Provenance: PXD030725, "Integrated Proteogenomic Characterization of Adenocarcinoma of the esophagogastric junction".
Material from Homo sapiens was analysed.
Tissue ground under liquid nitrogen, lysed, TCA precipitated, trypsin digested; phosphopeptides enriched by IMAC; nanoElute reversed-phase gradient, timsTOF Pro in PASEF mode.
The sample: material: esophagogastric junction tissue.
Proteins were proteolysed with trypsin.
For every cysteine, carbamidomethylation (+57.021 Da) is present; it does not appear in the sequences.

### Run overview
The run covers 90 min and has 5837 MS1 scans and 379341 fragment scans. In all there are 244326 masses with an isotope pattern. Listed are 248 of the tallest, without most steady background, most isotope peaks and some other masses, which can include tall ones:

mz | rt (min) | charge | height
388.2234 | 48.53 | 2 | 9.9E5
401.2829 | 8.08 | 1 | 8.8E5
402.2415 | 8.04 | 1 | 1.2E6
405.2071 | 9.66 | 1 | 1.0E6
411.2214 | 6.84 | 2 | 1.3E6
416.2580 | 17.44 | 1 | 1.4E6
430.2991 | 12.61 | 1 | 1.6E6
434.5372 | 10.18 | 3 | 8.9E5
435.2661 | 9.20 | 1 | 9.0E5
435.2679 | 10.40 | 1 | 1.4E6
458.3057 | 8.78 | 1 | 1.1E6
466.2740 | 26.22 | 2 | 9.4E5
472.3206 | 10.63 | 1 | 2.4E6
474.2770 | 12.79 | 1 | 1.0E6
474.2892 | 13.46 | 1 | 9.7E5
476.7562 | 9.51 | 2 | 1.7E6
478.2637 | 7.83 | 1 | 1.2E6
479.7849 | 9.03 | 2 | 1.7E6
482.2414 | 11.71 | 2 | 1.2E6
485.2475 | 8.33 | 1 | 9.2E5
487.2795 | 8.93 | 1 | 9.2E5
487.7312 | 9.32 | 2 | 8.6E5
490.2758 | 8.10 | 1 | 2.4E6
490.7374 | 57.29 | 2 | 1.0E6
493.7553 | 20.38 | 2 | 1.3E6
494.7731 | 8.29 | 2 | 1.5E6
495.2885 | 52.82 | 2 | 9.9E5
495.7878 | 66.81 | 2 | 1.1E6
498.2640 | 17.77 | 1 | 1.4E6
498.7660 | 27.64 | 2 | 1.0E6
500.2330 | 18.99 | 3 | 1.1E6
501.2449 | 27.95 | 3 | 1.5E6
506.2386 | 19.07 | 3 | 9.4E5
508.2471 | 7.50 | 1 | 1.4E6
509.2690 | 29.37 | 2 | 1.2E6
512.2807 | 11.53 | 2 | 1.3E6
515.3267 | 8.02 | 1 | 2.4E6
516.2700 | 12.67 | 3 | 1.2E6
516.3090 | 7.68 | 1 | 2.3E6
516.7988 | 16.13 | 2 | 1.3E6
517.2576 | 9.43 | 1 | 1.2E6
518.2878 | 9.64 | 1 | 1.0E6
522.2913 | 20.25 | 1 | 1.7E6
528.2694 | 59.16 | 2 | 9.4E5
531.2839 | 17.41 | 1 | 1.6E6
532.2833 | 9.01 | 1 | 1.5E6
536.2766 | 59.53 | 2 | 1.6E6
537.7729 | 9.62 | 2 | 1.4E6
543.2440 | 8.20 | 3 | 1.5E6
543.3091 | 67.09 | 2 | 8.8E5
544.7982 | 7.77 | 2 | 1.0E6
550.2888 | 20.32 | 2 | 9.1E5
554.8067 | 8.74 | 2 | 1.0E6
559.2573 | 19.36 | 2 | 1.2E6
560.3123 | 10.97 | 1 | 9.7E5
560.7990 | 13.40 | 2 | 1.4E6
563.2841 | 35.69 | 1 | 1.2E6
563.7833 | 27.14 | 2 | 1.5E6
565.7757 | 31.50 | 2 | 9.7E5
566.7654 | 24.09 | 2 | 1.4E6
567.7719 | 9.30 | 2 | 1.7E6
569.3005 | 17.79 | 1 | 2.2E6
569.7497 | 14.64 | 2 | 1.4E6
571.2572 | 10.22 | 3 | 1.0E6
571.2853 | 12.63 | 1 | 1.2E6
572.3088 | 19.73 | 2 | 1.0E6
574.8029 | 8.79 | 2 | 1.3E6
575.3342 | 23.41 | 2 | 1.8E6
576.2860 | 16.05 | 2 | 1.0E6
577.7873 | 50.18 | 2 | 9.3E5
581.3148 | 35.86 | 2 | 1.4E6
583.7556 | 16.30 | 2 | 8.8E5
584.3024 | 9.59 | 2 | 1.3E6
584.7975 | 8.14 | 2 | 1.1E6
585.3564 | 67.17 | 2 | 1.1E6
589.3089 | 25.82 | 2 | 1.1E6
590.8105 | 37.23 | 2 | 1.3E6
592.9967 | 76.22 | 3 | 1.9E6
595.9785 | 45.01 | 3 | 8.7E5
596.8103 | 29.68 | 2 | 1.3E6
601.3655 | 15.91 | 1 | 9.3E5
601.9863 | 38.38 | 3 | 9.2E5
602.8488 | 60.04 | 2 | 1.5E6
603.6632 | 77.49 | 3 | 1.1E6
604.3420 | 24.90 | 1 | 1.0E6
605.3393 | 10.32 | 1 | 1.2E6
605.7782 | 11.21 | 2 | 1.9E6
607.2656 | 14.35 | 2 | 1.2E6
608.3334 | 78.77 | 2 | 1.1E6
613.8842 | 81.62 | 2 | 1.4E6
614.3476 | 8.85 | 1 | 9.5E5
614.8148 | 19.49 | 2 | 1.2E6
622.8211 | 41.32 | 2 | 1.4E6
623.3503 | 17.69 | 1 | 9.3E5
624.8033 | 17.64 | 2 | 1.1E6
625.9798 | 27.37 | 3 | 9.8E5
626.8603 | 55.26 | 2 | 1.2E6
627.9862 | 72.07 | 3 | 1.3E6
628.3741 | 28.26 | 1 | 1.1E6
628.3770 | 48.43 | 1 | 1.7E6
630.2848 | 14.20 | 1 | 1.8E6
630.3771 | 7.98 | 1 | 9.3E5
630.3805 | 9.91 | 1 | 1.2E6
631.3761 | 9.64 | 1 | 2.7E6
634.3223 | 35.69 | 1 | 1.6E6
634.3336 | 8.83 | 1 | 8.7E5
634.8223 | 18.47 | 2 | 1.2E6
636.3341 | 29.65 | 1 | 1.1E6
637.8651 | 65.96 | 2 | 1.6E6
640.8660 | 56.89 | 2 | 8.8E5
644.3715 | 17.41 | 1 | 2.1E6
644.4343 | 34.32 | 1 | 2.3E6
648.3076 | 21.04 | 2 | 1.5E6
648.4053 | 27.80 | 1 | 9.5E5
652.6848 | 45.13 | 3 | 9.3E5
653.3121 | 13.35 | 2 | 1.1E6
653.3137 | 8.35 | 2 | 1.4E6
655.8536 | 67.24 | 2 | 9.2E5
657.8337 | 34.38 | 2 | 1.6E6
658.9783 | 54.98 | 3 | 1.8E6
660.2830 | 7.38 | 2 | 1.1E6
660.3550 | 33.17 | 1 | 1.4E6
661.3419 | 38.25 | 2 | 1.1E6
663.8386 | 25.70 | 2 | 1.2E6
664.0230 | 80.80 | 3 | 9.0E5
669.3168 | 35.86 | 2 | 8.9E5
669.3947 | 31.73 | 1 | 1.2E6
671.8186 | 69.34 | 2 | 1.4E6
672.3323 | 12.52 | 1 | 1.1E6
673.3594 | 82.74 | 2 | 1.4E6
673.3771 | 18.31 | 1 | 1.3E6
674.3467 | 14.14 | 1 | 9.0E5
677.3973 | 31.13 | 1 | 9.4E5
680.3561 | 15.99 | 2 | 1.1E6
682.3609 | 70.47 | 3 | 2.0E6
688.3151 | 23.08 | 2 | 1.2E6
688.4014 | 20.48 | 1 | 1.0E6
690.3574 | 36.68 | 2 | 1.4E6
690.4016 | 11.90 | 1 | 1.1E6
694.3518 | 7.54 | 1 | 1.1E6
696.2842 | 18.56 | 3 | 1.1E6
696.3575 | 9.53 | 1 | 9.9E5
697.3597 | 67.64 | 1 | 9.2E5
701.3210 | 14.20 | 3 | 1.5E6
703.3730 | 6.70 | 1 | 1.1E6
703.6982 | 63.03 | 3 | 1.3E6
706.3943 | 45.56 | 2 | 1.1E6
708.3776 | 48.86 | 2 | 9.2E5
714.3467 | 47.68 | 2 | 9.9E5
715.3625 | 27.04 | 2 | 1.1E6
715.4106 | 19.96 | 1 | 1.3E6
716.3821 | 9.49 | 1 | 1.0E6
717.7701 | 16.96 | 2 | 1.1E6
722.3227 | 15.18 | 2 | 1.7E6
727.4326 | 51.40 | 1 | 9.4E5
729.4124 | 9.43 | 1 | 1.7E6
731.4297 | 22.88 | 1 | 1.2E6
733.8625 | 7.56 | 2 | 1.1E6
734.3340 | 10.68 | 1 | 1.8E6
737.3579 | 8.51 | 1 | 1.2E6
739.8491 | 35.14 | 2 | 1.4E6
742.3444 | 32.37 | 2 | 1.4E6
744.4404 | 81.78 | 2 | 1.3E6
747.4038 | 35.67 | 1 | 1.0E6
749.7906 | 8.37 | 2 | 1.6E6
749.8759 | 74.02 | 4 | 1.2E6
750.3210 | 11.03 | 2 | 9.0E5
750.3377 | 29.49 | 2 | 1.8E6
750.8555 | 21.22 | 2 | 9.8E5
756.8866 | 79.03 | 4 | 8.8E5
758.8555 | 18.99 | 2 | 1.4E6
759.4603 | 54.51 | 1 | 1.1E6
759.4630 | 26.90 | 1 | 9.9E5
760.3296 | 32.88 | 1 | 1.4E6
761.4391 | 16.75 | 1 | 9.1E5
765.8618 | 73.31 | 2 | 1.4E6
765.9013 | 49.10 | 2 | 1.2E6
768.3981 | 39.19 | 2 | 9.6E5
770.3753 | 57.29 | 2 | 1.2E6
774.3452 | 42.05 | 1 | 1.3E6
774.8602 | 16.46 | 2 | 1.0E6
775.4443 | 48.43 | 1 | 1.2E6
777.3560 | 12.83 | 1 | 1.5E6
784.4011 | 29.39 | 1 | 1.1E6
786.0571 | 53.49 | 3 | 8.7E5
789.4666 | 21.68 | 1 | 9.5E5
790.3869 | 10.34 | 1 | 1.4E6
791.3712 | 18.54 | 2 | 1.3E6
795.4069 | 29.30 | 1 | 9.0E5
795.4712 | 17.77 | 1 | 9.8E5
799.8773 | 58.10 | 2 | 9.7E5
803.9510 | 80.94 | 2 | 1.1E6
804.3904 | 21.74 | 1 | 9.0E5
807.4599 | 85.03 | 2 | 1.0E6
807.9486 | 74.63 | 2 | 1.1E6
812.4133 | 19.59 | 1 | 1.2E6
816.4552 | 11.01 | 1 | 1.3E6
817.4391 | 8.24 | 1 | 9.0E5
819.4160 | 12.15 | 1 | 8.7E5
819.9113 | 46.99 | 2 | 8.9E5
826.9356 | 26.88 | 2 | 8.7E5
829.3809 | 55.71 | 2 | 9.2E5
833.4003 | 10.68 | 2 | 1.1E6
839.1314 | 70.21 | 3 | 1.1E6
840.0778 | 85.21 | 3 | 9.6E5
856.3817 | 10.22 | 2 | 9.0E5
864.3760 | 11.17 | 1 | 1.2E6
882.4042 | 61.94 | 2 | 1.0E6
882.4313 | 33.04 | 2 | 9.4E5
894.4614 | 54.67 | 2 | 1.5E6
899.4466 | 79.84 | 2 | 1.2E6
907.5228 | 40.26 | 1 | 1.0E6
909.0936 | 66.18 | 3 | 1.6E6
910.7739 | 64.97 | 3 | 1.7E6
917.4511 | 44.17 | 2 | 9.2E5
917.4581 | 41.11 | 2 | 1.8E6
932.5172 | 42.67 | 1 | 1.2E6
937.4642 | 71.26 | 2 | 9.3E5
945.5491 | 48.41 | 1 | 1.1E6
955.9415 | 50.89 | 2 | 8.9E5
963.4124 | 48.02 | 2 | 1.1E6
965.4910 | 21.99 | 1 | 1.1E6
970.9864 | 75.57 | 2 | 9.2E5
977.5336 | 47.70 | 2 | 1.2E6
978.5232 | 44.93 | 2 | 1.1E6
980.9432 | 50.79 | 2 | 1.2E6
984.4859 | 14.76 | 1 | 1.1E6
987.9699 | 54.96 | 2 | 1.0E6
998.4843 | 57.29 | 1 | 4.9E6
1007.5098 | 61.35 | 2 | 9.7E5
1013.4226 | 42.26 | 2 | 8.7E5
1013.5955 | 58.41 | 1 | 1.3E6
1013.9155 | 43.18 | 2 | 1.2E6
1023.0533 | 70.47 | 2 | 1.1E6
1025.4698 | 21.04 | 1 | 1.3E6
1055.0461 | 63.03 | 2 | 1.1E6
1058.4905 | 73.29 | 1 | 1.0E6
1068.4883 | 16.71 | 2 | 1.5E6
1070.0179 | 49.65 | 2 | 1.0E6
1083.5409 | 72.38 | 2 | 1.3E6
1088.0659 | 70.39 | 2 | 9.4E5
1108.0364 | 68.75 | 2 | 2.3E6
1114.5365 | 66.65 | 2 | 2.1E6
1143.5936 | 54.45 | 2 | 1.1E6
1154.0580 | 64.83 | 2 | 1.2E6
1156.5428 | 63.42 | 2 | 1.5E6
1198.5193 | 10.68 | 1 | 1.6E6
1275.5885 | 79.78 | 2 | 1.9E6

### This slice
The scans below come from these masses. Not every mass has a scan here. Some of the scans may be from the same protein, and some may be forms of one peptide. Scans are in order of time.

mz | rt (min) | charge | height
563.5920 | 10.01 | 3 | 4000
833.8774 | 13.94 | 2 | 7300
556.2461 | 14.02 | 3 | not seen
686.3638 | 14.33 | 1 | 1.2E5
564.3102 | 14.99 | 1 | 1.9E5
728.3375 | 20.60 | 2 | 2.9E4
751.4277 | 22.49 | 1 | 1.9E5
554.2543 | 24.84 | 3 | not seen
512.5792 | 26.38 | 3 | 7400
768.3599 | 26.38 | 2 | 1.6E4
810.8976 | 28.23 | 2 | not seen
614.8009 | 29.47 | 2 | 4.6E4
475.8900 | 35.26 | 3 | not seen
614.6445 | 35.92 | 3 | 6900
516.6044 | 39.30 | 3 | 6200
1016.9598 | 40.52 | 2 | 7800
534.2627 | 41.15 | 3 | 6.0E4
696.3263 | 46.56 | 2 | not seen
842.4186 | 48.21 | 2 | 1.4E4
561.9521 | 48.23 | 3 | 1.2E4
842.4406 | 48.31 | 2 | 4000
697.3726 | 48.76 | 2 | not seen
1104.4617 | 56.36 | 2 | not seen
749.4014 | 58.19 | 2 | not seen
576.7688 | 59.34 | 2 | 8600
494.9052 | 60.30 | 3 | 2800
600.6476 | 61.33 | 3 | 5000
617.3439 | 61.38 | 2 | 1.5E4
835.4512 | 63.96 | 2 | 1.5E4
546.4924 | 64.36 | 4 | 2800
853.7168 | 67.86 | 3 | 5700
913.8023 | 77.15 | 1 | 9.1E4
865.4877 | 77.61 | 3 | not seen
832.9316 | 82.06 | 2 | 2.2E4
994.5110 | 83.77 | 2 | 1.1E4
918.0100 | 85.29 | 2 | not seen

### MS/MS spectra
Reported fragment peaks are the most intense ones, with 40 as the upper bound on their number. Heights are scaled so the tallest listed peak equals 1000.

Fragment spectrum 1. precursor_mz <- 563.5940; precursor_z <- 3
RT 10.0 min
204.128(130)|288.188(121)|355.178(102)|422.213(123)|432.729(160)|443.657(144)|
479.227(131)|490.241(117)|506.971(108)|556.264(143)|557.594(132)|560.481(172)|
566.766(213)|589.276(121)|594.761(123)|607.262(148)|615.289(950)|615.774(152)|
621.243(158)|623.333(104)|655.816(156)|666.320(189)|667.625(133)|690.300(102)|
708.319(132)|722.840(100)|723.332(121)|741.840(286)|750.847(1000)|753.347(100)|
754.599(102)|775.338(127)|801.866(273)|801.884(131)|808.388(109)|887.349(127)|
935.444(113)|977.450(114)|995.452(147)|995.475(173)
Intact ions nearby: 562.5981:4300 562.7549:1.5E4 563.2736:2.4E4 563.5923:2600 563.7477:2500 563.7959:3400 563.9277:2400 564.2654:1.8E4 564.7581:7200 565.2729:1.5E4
Fragment annotation: {"y7": 607.262, "y8": 708.319, "y11": 995.475, "y12²⁺": 566.766, "y13²⁺": 615.289, "y16²⁺": 750.847, "y8-H2O": 690.300, "y11-H2O": 977.450, "y14-H2O²⁺": 655.816, "y16-H2O²⁺": 741.840, "parent-H2O³⁺": 557.594}
Rank 1: STGDVPHTSVTGDSGSGK, probability 90%

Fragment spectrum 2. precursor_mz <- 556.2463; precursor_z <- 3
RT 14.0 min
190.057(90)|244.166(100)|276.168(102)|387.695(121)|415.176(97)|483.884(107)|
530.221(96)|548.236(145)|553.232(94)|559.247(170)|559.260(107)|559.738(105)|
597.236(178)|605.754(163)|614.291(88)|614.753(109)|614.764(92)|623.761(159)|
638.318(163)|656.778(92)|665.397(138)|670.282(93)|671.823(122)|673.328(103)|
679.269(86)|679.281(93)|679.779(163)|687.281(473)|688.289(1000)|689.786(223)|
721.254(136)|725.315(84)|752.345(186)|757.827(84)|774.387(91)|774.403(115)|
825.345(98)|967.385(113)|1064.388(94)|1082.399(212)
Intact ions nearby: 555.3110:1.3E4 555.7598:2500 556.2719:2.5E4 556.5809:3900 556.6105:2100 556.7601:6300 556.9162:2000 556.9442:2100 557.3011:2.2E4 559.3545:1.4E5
Fragment annotation: {"y6": 774.387, "y6²⁺": 387.695, "y9²⁺": 559.247, "y10²⁺": 623.761, "y11²⁺": 688.289, "y12²⁺": 752.345, "b11²⁺": 687.281, "y2-H2O": 276.168, "y10-H2O²⁺": 614.764, "y11-H2O²⁺": 679.281, "y11-NH3²⁺": 679.779}
Rank 1: YKEENNDHLDDFK, probability 99%

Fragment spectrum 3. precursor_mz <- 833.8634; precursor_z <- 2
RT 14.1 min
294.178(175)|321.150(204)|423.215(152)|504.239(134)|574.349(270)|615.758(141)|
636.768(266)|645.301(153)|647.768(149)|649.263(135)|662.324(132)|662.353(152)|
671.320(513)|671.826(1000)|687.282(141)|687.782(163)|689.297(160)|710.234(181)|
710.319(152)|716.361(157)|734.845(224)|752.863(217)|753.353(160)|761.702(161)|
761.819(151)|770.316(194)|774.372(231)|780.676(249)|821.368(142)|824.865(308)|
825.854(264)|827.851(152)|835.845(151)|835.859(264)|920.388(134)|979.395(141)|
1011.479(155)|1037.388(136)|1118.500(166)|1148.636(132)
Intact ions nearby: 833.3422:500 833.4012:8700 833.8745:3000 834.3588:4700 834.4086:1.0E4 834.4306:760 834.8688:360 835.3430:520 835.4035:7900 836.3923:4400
Fragment annotation: {"y2": 294.178, "y6": 774.372, "b11²⁺": 687.282, "parent-H2O²⁺": 824.865, "b11²⁺ 13C": 687.782}
Rank 1: YKEENNDHLDDFK, probability 60%

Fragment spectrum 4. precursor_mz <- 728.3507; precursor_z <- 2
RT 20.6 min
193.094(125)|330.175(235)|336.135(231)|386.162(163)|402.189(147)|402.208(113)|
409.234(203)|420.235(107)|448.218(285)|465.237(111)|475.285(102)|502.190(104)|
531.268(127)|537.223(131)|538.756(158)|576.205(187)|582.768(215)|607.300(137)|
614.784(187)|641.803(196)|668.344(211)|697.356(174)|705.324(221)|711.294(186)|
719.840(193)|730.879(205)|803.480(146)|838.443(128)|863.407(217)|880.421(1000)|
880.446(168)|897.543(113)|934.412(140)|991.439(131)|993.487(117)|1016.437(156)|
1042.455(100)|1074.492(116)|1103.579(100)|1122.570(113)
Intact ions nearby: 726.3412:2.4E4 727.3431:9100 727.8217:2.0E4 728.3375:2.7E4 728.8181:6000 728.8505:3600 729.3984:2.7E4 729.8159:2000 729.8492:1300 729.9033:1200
Fragment annotation: {"y5": 668.344, "y7": 880.421, "b4": 448.218, "y7-NH3": 863.407, "y9-H2O": 1103.579, "a2": 193.094, "parent-NH3²⁺": 719.840}
Rank 1: GYNLQPDHDIQR, probability 90%

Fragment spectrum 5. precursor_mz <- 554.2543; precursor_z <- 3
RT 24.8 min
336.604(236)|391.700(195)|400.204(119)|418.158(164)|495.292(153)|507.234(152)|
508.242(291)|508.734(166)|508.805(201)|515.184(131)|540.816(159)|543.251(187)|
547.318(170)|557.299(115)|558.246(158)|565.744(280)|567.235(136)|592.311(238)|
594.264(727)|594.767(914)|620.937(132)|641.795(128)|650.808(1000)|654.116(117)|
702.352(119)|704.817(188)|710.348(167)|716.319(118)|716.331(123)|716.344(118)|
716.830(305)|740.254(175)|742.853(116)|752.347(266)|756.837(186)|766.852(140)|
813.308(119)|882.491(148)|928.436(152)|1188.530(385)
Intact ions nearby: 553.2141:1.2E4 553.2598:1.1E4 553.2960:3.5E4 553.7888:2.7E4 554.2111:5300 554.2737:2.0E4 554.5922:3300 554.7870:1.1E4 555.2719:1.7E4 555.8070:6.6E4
Fragment annotation: {"y5": 547.318, "y7²⁺": 400.204, "y8": 928.436, "y9²⁺": 508.242, "y11²⁺": 594.264, "y12²⁺": 650.808, "y13²⁺": 716.331, "y12-H2O²⁺": 641.795, "y11²⁺ 13C": 594.767}
Rank 1: SAAMLGN[+0.9840]SEDHTALSR, probability 85%

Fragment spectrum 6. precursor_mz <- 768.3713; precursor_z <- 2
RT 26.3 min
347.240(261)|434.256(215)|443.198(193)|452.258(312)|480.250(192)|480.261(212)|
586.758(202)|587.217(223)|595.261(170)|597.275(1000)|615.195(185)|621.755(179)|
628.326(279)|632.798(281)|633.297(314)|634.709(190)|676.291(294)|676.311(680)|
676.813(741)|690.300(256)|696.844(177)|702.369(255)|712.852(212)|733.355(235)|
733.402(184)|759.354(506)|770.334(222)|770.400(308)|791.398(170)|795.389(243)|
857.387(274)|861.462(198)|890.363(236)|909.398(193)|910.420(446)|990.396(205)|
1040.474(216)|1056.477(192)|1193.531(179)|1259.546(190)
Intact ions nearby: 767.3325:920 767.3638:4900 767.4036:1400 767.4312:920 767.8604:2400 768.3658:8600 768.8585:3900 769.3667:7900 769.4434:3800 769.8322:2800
Fragment annotation: {"y4": 434.256, "y9": 909.398, "y10": 1056.477, "y11": 1193.531, "y11²⁺": 597.275, "y12²⁺": 632.798, "y13²⁺": 676.311, "b5": 480.261, "b8": 857.387, "b12²⁺": 595.261, "parent-H2O²⁺": 759.354, "y12²⁺ 13C": 633.297, "y13²⁺ 13C": 676.813}
Rank 1: AISAHFDDSSASSLK, probability 99%

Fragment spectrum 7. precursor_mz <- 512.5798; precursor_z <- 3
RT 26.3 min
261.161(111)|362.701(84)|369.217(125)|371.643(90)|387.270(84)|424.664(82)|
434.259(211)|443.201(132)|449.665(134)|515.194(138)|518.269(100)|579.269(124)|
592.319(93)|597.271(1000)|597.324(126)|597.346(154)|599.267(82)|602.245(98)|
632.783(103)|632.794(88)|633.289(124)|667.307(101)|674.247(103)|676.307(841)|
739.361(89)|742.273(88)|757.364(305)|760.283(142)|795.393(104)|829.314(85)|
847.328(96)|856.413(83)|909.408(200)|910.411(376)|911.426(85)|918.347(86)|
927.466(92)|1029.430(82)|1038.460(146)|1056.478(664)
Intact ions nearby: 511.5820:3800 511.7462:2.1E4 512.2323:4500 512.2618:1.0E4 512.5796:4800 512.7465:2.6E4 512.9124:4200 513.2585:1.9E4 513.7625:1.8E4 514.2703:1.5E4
The same neutral mass as scan 6, in a different charge state and at about the same time. Recurring here: that scan's y4, y9, y10, y11²⁺, y12²⁺ and y13²⁺.
Fragment annotation: {"y4": 434.259, "y6": 592.319, "y9": 909.408, "y10": 1056.478, "y11²⁺": 597.271, "y12²⁺": 632.794, "y13²⁺": 676.307, "y10-H2O": 1038.460, "y13-H2O²⁺": 667.307, "internal SAHF": 443.201}
Rank 1: AISAHFDDSSASSLK, probability 99%

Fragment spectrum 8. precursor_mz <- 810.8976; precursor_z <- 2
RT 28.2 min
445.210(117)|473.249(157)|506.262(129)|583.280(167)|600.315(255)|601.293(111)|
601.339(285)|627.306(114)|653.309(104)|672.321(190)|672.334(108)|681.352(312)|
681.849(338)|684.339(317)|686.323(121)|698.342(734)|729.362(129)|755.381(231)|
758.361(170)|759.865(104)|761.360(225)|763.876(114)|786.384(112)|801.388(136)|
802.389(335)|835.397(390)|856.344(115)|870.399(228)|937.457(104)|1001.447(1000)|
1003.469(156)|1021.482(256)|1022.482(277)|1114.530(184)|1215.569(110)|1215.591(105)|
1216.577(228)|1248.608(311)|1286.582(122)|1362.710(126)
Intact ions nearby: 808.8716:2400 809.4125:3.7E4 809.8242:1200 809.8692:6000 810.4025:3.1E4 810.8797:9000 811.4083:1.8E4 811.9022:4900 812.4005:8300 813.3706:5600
Fragment annotation: {"y5": 601.293, "y6": 698.342, "y7": 835.397, "y8": 1021.482, "y11": 1248.608, "y12²⁺": 681.352, "y13²⁺": 761.360, "b6": 600.315, "b7": 786.384, "y5-H2O": 583.280, "y8-H2O": 1003.469, "y12-H2O²⁺": 672.334, "parent-NH3²⁺": 802.389, "y12²⁺ 13C": 681.849, "y8 13C": 1022.482}
Rank 1: VCIGAVWHPHETSK, probability 99%

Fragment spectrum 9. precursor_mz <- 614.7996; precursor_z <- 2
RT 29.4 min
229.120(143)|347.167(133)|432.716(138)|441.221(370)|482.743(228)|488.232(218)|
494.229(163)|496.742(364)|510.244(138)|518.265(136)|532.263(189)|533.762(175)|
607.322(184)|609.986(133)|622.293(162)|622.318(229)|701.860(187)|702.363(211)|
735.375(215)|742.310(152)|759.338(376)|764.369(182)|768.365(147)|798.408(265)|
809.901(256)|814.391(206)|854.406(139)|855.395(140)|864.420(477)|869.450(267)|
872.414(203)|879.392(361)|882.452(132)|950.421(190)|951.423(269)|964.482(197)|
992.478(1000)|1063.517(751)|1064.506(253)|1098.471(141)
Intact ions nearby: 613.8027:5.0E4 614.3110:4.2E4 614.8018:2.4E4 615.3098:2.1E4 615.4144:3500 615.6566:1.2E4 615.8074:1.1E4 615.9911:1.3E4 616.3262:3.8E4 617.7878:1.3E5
Fragment annotation: {"y4": 494.229, "y5": 622.293, "y6": 759.338, "y7": 872.414, "b2": 229.120, "b5": 607.322, "b6": 735.375, "b7": 864.420, "b7²⁺": 432.716, "b8": 992.478, "b8²⁺": 496.742, "b9": 1063.517, "b9²⁺": 532.263, "y6-NH3": 742.310, "y7-H2O": 854.406, "y7-NH3": 855.395, "y9-NH3": 1098.471, "b8-NH3²⁺": 488.232, "a8": 964.482}
Rank 1: IDQLHQEQAF, probability 99%

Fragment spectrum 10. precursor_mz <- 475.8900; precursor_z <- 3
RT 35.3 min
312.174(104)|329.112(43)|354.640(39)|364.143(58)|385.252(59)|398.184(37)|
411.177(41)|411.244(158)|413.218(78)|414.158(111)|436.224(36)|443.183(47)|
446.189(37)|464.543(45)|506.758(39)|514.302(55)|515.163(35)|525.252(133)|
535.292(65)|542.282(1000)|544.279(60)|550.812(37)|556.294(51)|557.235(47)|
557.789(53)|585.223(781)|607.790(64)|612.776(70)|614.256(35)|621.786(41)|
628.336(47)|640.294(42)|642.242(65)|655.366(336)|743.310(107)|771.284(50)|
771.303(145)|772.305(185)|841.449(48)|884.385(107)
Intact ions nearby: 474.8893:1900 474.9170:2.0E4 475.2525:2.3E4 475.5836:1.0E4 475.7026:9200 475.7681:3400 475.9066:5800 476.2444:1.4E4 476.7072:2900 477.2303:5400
Fragment annotation: {"y2": 312.174, "y3": 411.244, "y4": 542.282, "y5": 655.366, "y6": 841.449, "y8²⁺": 506.758, "y10²⁺": 607.790, "b4": 414.158, "b6": 585.223, "b7": 771.303, "b8": 884.385, "y4-NH3": 525.252, "y11-H2O²⁺": 640.294, "a7": 743.310}
Rank 1: QT[-18.0106]SDGNWLMVHR, probability 75% / QTSD[-18.0106]GNWLMVHR, probability 10% / QTS[-18.0106]DGNWLMVHR, probability 5%

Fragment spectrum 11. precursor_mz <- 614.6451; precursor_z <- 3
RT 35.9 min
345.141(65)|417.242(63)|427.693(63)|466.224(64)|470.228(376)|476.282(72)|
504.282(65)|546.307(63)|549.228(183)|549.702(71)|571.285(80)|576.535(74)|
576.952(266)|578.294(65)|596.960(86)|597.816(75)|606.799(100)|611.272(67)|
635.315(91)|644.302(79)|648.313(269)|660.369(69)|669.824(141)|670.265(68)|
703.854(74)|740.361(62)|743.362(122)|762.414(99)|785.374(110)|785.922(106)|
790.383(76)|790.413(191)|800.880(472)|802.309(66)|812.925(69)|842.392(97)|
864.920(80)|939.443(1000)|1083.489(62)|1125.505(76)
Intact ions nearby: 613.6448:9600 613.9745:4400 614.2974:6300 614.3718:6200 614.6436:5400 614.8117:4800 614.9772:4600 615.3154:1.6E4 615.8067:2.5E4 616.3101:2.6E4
Fragment annotation: {"y6": 648.313, "y7": 785.374, "y8": 842.392, "y9": 939.443, "y9²⁺": 470.228, "y13²⁺": 669.824, "y14²⁺": 743.362, "y15²⁺": 800.880, "y16²⁺": 864.920, "y16³⁺": 576.952, "b4": 504.282, "b7": 790.413, "b11²⁺": 597.816, "a4": 476.282, "a7": 762.414}
Rank 1: IKDFANTIPGHGGIMDR, probability 99%

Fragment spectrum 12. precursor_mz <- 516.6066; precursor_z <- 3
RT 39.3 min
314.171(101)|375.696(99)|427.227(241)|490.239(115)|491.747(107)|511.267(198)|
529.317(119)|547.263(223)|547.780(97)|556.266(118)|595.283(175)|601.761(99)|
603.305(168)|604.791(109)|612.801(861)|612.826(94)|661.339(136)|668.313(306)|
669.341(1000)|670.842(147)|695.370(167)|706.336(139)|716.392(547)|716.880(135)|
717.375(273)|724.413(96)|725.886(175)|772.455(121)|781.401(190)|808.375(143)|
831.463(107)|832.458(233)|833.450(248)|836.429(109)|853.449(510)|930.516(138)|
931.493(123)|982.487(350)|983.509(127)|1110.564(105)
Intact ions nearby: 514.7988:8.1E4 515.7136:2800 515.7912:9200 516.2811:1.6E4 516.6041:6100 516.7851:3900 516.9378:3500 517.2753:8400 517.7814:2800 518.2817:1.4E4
Fragment annotation: {"y5": 603.305, "y6": 716.392, "y7": 853.449, "y7²⁺": 427.227, "y8": 982.487, "y8²⁺": 491.747, "y9": 1110.564, "y10²⁺": 612.801, "y11²⁺": 669.341, "y12²⁺": 725.886, "b6": 695.370, "y7-NH3": 836.429, "y9-NH3²⁺": 547.263, "y12-H2O²⁺": 716.880, "y12-NH3²⁺": 717.375}
Rank 1: PLLNQEHLEELGR, probability 99%

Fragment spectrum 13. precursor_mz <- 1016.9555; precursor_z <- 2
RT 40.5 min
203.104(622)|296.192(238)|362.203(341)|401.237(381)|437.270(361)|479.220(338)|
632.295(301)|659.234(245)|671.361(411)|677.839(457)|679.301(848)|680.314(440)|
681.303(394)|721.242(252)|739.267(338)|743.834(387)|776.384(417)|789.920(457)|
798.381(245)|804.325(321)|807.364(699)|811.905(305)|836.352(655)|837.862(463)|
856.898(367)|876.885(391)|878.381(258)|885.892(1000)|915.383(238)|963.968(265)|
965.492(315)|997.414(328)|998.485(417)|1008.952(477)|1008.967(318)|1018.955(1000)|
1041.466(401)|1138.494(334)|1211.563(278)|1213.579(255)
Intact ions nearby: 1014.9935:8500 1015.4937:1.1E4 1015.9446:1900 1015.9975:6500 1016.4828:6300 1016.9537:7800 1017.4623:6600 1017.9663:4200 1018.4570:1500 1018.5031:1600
Fragment annotation: {"y4": 479.220, "y6": 679.301, "y7": 807.364, "y8": 878.381, "y9": 1041.466, "y11": 1211.563, "y15²⁺": 836.352, "y16²⁺": 885.892, "b3": 362.203, "y16-H2O²⁺": 876.885, "b7-H2O": 804.325, "b10-NH3": 1138.494}
Rank 1: VYVADNCGLYAQAEMSNK, probability 90%

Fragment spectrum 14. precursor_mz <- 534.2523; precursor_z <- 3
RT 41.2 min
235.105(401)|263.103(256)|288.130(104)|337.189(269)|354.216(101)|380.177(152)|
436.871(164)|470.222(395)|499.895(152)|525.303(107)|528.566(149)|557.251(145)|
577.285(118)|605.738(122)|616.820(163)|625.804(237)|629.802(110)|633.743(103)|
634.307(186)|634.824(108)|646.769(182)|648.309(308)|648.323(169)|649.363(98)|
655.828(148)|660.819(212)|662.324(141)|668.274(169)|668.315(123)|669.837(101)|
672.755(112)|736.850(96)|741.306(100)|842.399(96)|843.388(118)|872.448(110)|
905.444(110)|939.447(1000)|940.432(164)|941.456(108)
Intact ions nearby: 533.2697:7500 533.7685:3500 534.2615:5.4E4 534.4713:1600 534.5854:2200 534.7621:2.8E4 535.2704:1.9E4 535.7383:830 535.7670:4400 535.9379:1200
Relative to scan 11, this peptide measures about 241.18 Da lighter. Shared peaks include scan 11's y6, y8, y9, y9²⁺ and y13²⁺. Shifted by that mass: that scan's b4 to 263.103 (b2 here).
Fragment annotation: {"y6": 648.309, "y8": 842.399, "y9": 939.447, "y9²⁺": 470.222, "y11²⁺": 577.285, "y12²⁺": 634.307, "y13²⁺": 669.837, "b2": 263.103, "b6": 662.324, "y12-NH3²⁺": 625.804, "y13-H2O²⁺": 660.819, "a2": 235.105}
Rank 1: DFANTIPGHGGIMDR, probability 90%

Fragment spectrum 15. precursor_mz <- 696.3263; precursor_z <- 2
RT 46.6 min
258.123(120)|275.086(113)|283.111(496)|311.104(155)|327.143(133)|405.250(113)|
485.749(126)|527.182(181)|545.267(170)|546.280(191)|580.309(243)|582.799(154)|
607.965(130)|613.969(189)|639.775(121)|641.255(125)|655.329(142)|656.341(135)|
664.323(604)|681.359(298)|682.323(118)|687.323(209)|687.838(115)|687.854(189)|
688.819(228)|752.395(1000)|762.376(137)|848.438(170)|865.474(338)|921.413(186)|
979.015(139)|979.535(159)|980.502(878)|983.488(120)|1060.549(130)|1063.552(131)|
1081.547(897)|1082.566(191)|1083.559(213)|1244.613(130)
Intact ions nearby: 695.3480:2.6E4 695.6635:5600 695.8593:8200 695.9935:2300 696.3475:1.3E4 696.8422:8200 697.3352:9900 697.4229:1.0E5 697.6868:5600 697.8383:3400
Fragment annotation: {"y4": 580.309, "y5": 681.359, "y6": 752.395, "y7": 865.474, "y8": 980.502, "y9": 1081.547, "y10": 1244.613, "b2": 311.104, "b4": 527.182, "y5-NH3": 664.323, "y7-NH3": 848.438, "y9-H2O": 1063.552, "a2": 283.111, "parent-H2O²⁺": 687.323}
Rank 1: M[+15.9949]YTDLATIYER, probability 99%

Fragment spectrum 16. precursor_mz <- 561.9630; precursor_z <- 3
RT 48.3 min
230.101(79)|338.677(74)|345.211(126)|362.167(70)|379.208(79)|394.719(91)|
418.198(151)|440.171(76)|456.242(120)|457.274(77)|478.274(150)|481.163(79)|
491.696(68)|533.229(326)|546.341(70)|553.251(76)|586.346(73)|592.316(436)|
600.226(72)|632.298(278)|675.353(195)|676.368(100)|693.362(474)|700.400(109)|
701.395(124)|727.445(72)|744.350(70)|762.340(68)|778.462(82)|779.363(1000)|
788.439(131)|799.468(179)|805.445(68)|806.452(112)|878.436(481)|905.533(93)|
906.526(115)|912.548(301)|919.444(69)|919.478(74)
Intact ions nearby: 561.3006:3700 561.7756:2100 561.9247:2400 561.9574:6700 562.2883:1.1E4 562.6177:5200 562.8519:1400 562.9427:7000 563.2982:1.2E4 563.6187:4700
Fragment annotation: {"y3": 418.198, "y4": 533.229, "y5": 632.298, "y6": 779.363, "y7": 878.436, "b4": 379.208, "b5": 478.274, "b6": 592.316, "b7": 693.362, "b8": 806.452, "y6-NH3": 762.340, "b7-H2O": 675.353, "b7-NH3²⁺": 338.677, "b8-H2O": 788.439, "b8-H2O²⁺": 394.719, "internal FVD": 362.167}
Rank 1: HLGAVNTIVFVDENR, probability 99%

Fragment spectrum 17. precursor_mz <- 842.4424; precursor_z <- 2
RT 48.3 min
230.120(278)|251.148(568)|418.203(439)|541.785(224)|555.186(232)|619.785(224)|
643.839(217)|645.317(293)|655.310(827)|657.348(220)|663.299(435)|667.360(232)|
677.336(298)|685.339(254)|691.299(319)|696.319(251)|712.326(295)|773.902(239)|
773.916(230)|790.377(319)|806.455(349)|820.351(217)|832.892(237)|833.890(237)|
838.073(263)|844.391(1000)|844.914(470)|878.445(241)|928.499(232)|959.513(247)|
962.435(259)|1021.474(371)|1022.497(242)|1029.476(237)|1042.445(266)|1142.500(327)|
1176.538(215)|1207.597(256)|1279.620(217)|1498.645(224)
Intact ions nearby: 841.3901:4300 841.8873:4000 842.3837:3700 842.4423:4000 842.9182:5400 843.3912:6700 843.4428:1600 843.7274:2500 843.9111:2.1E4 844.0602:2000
The same neutral mass as scan 16, at another charge and at about the same time. Shared peaks include scan 16's b8, y3 and y7.
Fragment annotation: {"y3": 418.203, "y7": 878.445, "y14²⁺": 773.916, "b2": 251.148, "b8": 806.455}
Rank 1: HLGAVNTIVFVDENR, probability 90%

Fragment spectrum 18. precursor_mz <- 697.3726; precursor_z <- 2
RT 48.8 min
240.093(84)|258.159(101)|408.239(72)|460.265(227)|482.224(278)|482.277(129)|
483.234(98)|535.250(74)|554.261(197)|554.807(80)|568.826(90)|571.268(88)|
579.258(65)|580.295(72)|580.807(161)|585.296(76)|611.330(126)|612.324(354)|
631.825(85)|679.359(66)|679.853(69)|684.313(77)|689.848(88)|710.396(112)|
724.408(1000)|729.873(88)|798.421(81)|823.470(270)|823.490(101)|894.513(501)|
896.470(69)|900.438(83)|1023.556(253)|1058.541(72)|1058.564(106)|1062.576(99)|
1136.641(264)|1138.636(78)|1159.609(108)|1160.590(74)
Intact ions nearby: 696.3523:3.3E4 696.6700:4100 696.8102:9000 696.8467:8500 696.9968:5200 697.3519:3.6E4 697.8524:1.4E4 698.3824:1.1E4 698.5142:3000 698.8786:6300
Fragment annotation: {"y4": 482.277, "y5": 611.330, "y6": 724.408, "y7": 823.470, "y8": 894.513, "y9": 1023.556, "y10": 1136.641, "y10²⁺": 568.826, "b5": 571.268, "y3-NH3": 408.239, "b2-H2O": 240.093, "b4-H2O": 482.224}
Rank 1: EQLEAVLEGHLR, probability 99%

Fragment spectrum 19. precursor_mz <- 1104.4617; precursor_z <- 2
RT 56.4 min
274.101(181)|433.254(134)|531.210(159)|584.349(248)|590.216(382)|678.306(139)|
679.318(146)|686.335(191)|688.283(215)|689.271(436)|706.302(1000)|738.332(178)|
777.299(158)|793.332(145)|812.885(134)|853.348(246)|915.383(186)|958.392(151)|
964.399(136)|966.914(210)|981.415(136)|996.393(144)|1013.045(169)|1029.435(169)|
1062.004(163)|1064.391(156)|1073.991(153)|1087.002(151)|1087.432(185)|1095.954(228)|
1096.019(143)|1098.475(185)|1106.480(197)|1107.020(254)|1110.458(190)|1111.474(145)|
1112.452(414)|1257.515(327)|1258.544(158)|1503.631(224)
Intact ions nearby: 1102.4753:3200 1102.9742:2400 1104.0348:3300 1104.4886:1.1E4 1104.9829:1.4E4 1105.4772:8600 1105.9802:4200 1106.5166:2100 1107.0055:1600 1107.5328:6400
Fragment annotation: {"y6": 738.332, "y7": 853.348, "y8": 981.415, "y9": 1110.458, "y10": 1257.515, "b6": 706.302, "b7": 793.332, "b10": 1098.475, "y8-NH3": 964.399, "b5-NH3": 590.216, "b6-H2O": 688.283, "b6-NH3": 689.271, "a6": 678.306, "parent-NH3²⁺": 1095.954}
Rank 1: EFTDNVSSAFEQDDFEEAK, probability 90%

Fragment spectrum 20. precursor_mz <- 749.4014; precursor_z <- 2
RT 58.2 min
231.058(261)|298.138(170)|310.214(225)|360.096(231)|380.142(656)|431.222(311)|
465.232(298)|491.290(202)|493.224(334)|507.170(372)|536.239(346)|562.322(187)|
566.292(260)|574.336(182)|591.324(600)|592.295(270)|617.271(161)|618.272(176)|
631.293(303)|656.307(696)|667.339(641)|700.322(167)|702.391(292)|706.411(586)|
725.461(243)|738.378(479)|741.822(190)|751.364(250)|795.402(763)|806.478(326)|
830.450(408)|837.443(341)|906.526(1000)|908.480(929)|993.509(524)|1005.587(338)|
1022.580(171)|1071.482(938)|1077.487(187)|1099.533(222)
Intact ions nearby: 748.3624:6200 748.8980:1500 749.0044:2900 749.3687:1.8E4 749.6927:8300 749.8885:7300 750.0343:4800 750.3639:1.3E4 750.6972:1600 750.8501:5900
Fragment annotation: {"y6": 566.292, "y7": 667.339, "y8": 795.402, "y9": 908.480}
Rank 1: LESFLLQTGYAAGK, probability 90%
Another precursor seems to contribute: DDEFYQQWQLK, charge 2, m/z 750.34; its peaks: b4 507.170, y4 574.336, y5 702.391, y6 830.450, y7 993.509

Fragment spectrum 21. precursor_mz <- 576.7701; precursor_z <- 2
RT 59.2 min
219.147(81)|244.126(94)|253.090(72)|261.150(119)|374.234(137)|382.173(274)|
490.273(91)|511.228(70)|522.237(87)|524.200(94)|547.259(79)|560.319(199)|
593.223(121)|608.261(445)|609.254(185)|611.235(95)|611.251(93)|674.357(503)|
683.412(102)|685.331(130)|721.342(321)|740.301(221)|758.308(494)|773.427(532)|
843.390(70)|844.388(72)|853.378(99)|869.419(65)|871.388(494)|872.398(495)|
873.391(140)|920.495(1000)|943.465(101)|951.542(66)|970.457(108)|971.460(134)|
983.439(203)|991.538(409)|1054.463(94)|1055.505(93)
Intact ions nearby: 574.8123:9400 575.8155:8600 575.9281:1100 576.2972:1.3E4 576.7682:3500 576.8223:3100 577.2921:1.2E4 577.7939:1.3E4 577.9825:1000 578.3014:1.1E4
Fragment annotation: no assignments
Rank 1: not identified

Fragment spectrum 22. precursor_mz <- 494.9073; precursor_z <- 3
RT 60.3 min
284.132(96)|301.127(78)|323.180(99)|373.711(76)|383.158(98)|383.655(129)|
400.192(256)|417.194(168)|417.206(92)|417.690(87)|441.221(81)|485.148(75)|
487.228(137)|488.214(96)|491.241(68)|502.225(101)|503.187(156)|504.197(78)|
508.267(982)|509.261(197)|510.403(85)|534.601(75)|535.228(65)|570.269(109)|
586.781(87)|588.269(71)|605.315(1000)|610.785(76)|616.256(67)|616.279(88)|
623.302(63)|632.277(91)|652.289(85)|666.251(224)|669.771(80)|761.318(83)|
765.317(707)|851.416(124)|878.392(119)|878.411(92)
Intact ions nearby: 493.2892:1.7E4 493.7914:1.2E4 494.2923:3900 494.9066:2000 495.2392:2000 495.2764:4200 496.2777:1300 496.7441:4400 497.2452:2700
Fragment annotation: {"y3": 508.267, "y4": 605.315, "y9²⁺": 610.785, "b3": 400.192, "b4": 487.228, "b6": 765.317, "b6²⁺": 383.158, "b7": 878.411, "y3-NH3": 491.241, "b5-H2O": 632.277, "internal YH": 301.127, "internal HSYD": 503.187}
Rank 1: VYHSYDLPWFR, probability 99%

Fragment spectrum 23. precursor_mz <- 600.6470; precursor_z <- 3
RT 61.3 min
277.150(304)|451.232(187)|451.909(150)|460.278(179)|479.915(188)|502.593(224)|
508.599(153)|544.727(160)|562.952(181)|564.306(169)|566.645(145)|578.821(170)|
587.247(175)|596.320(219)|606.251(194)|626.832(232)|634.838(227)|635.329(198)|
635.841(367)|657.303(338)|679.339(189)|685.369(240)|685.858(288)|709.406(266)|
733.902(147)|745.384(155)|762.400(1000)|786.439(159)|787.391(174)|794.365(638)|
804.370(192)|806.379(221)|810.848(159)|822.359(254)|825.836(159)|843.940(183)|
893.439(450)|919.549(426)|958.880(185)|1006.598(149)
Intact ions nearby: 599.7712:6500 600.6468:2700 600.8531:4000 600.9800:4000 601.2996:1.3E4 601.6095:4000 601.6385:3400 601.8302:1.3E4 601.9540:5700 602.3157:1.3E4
Fragment annotation: {"y5": 596.320, "y6": 709.406, "y8": 919.549, "y8²⁺": 460.278, "y9": 1006.598, "y11²⁺": 634.838, "y12²⁺": 685.369, "y13²⁺": 733.902, "y14²⁺": 762.400, "y15²⁺": 843.940, "b2": 277.150, "b7": 794.365}
Rank 1: LYGPTN[+0.9840]FSPIINHVAR, probability 95%

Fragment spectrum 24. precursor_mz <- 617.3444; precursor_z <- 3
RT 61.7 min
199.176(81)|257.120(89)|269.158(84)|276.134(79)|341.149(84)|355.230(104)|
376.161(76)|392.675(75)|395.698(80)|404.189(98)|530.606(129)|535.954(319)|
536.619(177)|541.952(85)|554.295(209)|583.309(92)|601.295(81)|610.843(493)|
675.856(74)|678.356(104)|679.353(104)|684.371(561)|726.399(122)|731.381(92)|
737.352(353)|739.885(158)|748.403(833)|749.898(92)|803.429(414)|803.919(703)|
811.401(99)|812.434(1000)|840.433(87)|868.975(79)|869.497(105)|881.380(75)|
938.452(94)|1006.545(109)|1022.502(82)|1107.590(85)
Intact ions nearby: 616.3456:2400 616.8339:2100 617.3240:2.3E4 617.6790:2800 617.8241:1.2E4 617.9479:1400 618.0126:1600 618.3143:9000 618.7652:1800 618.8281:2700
Fragment annotation: {"y2": 269.158, "y6": 737.352, "y8": 1006.545, "y9": 1107.590, "y9²⁺": 554.295, "y10²⁺": 610.843, "y11²⁺": 684.371, "y12²⁺": 748.403, "y13²⁺": 812.434, "y14²⁺": 868.975, "b3": 355.230, "y11-NH3²⁺": 675.856, "y12-NH3²⁺": 739.885, "y13-H2O²⁺": 803.429, "y13-NH3²⁺": 803.919, "internal QF": 276.134, "internal QQF": 404.189}
Rank 1: LIQQFLTLRPDQQLH, probability 99%

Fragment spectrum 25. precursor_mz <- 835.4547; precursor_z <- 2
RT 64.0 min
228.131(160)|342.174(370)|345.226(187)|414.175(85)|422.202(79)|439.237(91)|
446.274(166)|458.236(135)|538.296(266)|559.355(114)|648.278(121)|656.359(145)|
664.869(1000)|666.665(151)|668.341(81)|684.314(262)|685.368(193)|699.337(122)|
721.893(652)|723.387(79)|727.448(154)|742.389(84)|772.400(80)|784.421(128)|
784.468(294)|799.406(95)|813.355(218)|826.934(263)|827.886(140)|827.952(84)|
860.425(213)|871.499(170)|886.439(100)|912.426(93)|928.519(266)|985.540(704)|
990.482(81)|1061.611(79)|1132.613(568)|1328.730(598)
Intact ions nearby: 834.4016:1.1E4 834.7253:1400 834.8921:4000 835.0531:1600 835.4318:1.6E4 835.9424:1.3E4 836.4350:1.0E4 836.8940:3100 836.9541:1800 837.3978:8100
Fragment annotation: {"y3": 345.226, "y4": 446.274, "y5": 559.355, "y7": 727.448, "y8": 784.468, "y9": 871.499, "y10": 928.519, "y11": 985.540, "y12": 1132.613, "y14": 1328.730, "y14²⁺": 664.869, "y15²⁺": 721.893, "b2": 228.131, "b3": 342.174, "b4": 439.237, "b5": 538.296, "b6": 685.368, "b7": 742.389, "b8": 799.406, "b9": 886.439, "y14-NH3²⁺": 656.359, "b4-NH3": 422.202, "b6-NH3": 668.341, "parent-NH3²⁺": 826.934, "internal NPVF": 458.236}
Rank 1: NLNPVFGGSGPALTGLR, probability 99%

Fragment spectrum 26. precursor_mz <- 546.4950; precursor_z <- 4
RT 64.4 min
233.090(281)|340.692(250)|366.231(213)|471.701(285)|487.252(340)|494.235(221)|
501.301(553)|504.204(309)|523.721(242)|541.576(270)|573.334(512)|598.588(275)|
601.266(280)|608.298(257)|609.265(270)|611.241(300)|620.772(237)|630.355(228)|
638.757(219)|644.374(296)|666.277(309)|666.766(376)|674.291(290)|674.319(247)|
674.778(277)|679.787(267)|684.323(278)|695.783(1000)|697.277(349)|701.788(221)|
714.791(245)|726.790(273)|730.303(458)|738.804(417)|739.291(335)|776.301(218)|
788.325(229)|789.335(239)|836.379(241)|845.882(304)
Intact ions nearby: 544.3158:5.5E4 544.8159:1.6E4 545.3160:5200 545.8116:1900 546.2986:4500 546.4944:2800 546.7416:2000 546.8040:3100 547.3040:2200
Fragment annotation: no assignments
Rank 1: unidentified

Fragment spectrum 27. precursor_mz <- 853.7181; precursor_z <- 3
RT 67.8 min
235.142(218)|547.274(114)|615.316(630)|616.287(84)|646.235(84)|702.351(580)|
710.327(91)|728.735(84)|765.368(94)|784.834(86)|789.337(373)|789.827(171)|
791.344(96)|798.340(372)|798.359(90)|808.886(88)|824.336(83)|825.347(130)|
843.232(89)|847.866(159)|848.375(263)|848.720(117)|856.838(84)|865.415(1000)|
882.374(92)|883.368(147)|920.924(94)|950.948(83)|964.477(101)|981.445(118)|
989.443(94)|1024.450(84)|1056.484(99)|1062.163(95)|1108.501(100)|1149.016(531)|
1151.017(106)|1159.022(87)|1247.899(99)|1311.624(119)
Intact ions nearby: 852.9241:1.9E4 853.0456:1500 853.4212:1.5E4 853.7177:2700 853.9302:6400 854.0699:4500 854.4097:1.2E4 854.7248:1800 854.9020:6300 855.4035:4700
Fragment annotation: {"y5": 615.316, "y6": 702.351, "y7": 865.415, "y8": 964.477, "y9²⁺": 547.274, "y13²⁺": 808.886, "y18²⁺": 1149.016, "b12²⁺": 798.340, "b13²⁺": 847.866, "y7-NH3": 848.375, "y16-H2O²⁺": 989.443, "b12-H2O²⁺": 789.337, "a2": 235.142}
Rank 1: YVWDYTDHVWTEVYSPSQQR, probability 90%

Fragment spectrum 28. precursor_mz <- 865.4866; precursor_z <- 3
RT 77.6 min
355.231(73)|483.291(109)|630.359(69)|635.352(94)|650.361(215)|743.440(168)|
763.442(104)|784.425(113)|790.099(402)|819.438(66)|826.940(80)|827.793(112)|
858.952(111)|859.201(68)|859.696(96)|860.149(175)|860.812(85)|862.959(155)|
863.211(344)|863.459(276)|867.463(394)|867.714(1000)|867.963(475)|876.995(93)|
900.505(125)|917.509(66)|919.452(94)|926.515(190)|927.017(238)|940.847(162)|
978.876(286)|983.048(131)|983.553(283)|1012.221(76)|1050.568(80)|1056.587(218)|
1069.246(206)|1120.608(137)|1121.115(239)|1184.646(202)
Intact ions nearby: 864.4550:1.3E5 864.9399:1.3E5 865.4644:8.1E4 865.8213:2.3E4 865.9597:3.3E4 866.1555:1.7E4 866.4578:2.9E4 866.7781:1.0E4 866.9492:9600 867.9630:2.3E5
Relative to scan 24, this peptide measures about 744.43 Da heavier. Shared peaks include scan 24's b3. Moved by the same mass, divided by the ion's charge: scan 24's y9²⁺ to 926.515 (y15²⁺ here), y10²⁺ to 983.048 (y16²⁺ here), y11²⁺ to 1056.587 (y17²⁺ here), y12²⁺ to 1120.608 (y18²⁺ here), y13²⁺ to 1184.646 (y19²⁺ here).
Fragment annotation: {"y5": 650.361, "y6": 763.442, "y7": 900.505, "y10²⁺": 635.352, "y13²⁺": 819.438, "y15²⁺": 926.515, "y16²⁺": 983.048, "y17²⁺": 1056.587, "y18²⁺": 1120.608, "y19²⁺": 1184.646, "y19³⁺": 790.099, "y20³⁺": 827.793, "b3": 355.231, "b4": 483.291, "b5": 630.359, "b6": 743.440, "y14-NH3²⁺": 867.463, "y15-H2O²⁺": 917.509, "y14-NH3²⁺ 13C": 867.963, "y15²⁺ 13C": 927.017, "y16²⁺ 13C": 983.553, "y18²⁺ 13C": 1121.115}
Rank 1: LIQQFLTLRPDQQLHIFNTLR, probability 99%

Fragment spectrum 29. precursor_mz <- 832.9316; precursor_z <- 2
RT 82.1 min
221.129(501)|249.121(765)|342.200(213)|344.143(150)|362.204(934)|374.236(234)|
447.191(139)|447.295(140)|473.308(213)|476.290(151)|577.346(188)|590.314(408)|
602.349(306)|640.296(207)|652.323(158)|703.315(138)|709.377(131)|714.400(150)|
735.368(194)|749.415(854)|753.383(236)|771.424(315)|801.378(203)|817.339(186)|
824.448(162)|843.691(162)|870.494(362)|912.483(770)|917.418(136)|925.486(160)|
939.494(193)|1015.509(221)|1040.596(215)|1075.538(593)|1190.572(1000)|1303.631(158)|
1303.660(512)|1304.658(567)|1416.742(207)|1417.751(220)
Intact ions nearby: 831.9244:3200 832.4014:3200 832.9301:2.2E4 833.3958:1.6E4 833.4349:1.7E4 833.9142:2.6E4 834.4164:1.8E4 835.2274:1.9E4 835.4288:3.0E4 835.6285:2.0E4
Fragment annotation: {"y3": 374.236, "y4": 473.308, "y5": 602.349, "y6": 749.415, "y7": 912.483, "y8": 1075.538, "y9": 1190.572, "y10": 1303.660, "y10²⁺": 652.323, "y11": 1416.742, "b2": 249.121, "b3": 362.204, "b5": 590.314, "b6": 753.383, "b6-H2O": 735.368, "a2": 221.129, "internal IID": 342.200, "y10 13C": 1304.658, "y11 13C": 1417.751}
Rank 1: TFIIDYYFEVVQK, probability 99%

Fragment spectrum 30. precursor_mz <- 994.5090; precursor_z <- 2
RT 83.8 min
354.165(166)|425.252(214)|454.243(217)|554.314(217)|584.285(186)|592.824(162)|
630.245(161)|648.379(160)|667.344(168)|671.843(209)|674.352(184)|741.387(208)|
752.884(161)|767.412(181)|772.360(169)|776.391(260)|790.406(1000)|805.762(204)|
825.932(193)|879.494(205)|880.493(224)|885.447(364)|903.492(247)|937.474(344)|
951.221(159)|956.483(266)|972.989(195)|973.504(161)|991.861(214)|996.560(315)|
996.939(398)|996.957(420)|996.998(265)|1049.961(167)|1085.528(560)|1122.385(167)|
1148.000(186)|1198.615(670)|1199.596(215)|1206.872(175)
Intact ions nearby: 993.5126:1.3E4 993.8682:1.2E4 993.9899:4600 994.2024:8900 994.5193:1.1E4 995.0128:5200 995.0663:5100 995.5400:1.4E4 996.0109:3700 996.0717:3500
Fragment annotation: {"y7": 790.406, "y8": 903.492, "b7": 772.360, "b8": 885.447, "b9": 956.483, "b10": 1085.528, "b11": 1198.615}
Rank 1: EALAQCVLAEIPQQVVGY, probability 90%

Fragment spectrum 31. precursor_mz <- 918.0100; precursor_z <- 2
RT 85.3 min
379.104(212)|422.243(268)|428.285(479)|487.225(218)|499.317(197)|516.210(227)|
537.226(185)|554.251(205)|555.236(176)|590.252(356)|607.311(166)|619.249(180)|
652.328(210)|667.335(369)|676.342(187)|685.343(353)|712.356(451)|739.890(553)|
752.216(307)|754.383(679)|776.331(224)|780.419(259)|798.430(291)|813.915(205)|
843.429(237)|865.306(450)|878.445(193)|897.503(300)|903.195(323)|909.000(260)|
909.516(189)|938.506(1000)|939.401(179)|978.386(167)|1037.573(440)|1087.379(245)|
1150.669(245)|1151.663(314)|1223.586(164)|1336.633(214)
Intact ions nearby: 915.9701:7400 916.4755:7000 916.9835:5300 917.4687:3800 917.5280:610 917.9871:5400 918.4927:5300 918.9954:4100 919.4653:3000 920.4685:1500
Fragment annotation: {"y3": 422.243, "y5": 607.311, "y6": 754.383, "y8": 938.506, "y9": 1037.573, "y10": 1150.669, "b6": 685.343, "b7": 798.430, "b8": 897.503, "b5-H2O": 554.251, "b5-NH3": 555.236, "b6-H2O": 667.335, "b7-H2O": 780.419, "parent-H2O²⁺": 909.000, "y10 13C": 1151.663}
Rank 1: QLNESIIVALFQGQFK, probability 90%

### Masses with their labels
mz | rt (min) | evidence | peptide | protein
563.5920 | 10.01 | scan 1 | STGDVPHTSVTGDSGSGK | USP8
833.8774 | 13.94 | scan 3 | YKEENNDHLDDFK (uncertain) | USP8, if the peptide is right
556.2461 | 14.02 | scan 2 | YKEENNDHLDDFK | USP8
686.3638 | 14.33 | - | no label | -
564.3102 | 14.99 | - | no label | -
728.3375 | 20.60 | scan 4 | GYNLQPDHDIQR | RGL2
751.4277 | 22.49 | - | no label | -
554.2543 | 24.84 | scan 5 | SAAMLGN[+0.9840]SEDHTALSR | SNX2
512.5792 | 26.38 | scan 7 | AISAHFDDSSASSLK | MACROH2A2
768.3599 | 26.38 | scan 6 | AISAHFDDSSASSLK | MACROH2A2
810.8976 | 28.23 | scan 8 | VCIGAVWHPHETSK | CDC40
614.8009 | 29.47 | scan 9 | IDQLHQEQAF | SNX2
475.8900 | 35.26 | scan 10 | QT[-18.0106]SDGNWLMVHR (site uncertain) | CPNE3
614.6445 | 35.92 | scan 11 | IKDFANTIPGHGGIMDR | CDS2 (or a close relative)
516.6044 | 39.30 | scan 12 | PLLNQEHLEELGR | SLC26A6
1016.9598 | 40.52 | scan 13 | VYVADNCGLYAQAEMSNK | MRM3
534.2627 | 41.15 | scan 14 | DFANTIPGHGGIMDR | CDS2 (or a close relative)
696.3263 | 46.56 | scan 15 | M[+15.9949]YTDLATIYER | ATP6V1B2 (or a close relative)
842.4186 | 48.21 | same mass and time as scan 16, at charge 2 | HLGAVNTIVFVDENR | CDC40
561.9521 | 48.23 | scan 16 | HLGAVNTIVFVDENR | CDC40
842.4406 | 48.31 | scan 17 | HLGAVNTIVFVDENR | CDC40
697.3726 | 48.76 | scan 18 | EQLEAVLEGHLR | TMEM94
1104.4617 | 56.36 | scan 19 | EFTDNVSSAFEQDDFEEAK | HSCB
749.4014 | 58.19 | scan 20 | LESFLLQTGYAAGK | RGL2
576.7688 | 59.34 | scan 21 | no label | -
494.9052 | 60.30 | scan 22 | VYHSYDLPWFR | CDS2 (or a close relative)
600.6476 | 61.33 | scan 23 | LYGPTN[+0.9840]FSPIINHVAR | CPNE3
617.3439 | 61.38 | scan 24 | LIQQFLTLRPDQQLH | CDS2
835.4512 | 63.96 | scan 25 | NLNPVFGGSGPALTGLR | USP8
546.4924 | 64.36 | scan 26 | no label | -
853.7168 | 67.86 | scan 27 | YVWDYTDHVWTEVYSPSQQR | NGLY1
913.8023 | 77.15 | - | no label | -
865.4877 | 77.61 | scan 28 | LIQQFLTLRPDQQLHIFNTLR | CDS2
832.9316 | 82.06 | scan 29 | TFIIDYYFEVVQK | CPNE3
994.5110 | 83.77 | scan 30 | EALAQCVLAEIPQQVVGY | CPNE3
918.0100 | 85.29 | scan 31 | QLNESIIVALFQGQFK | USP8

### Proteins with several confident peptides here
- Scans 1, 2, 25 and 31: 4 peptides of Ubiquitin carboxyl-terminal hydrolase 8 (USP8, P40818). These scans cover residues 584-601, 764-780, 893-905 and 916-931 of its 1118 residues. Scan 3 may belong here too.
- Scans 4 and 20: 2 peptides of Ral guanine nucleotide dissociation stimulator-like 2 (RGL2, O15211). These scans cover residues 185-198 and 479-490 of its 777 residues.
- Scans 5 and 9: 2 peptides of Sorting nexin-2 (SNX2, O60749). These scans cover residues 347-362 and 374-383 of its 519 residues.
- Scans 8, 16 and 17: 2 peptides of Pre-mRNA-processing factor 17 (CDC40, O60508). These scans cover residues 417-431 and 552-565 of its 579 residues.
- Scans 10, 23, 29 and 30: 4 peptides of Copine-3 (CPNE3, O75131). These scans cover residues 62-74, 168-179, 391-406 and 501-518 of its 537 residues.
- Scans 11, 14, 22, 24 and 28: 5 peptides of Phosphatidate cytidylyltransferase 2 (CDS2, O95674). These scans cover residues 116-126, 366-382 and 409-429 of its 445 residues. 3 of the peptides could also come from a close relative.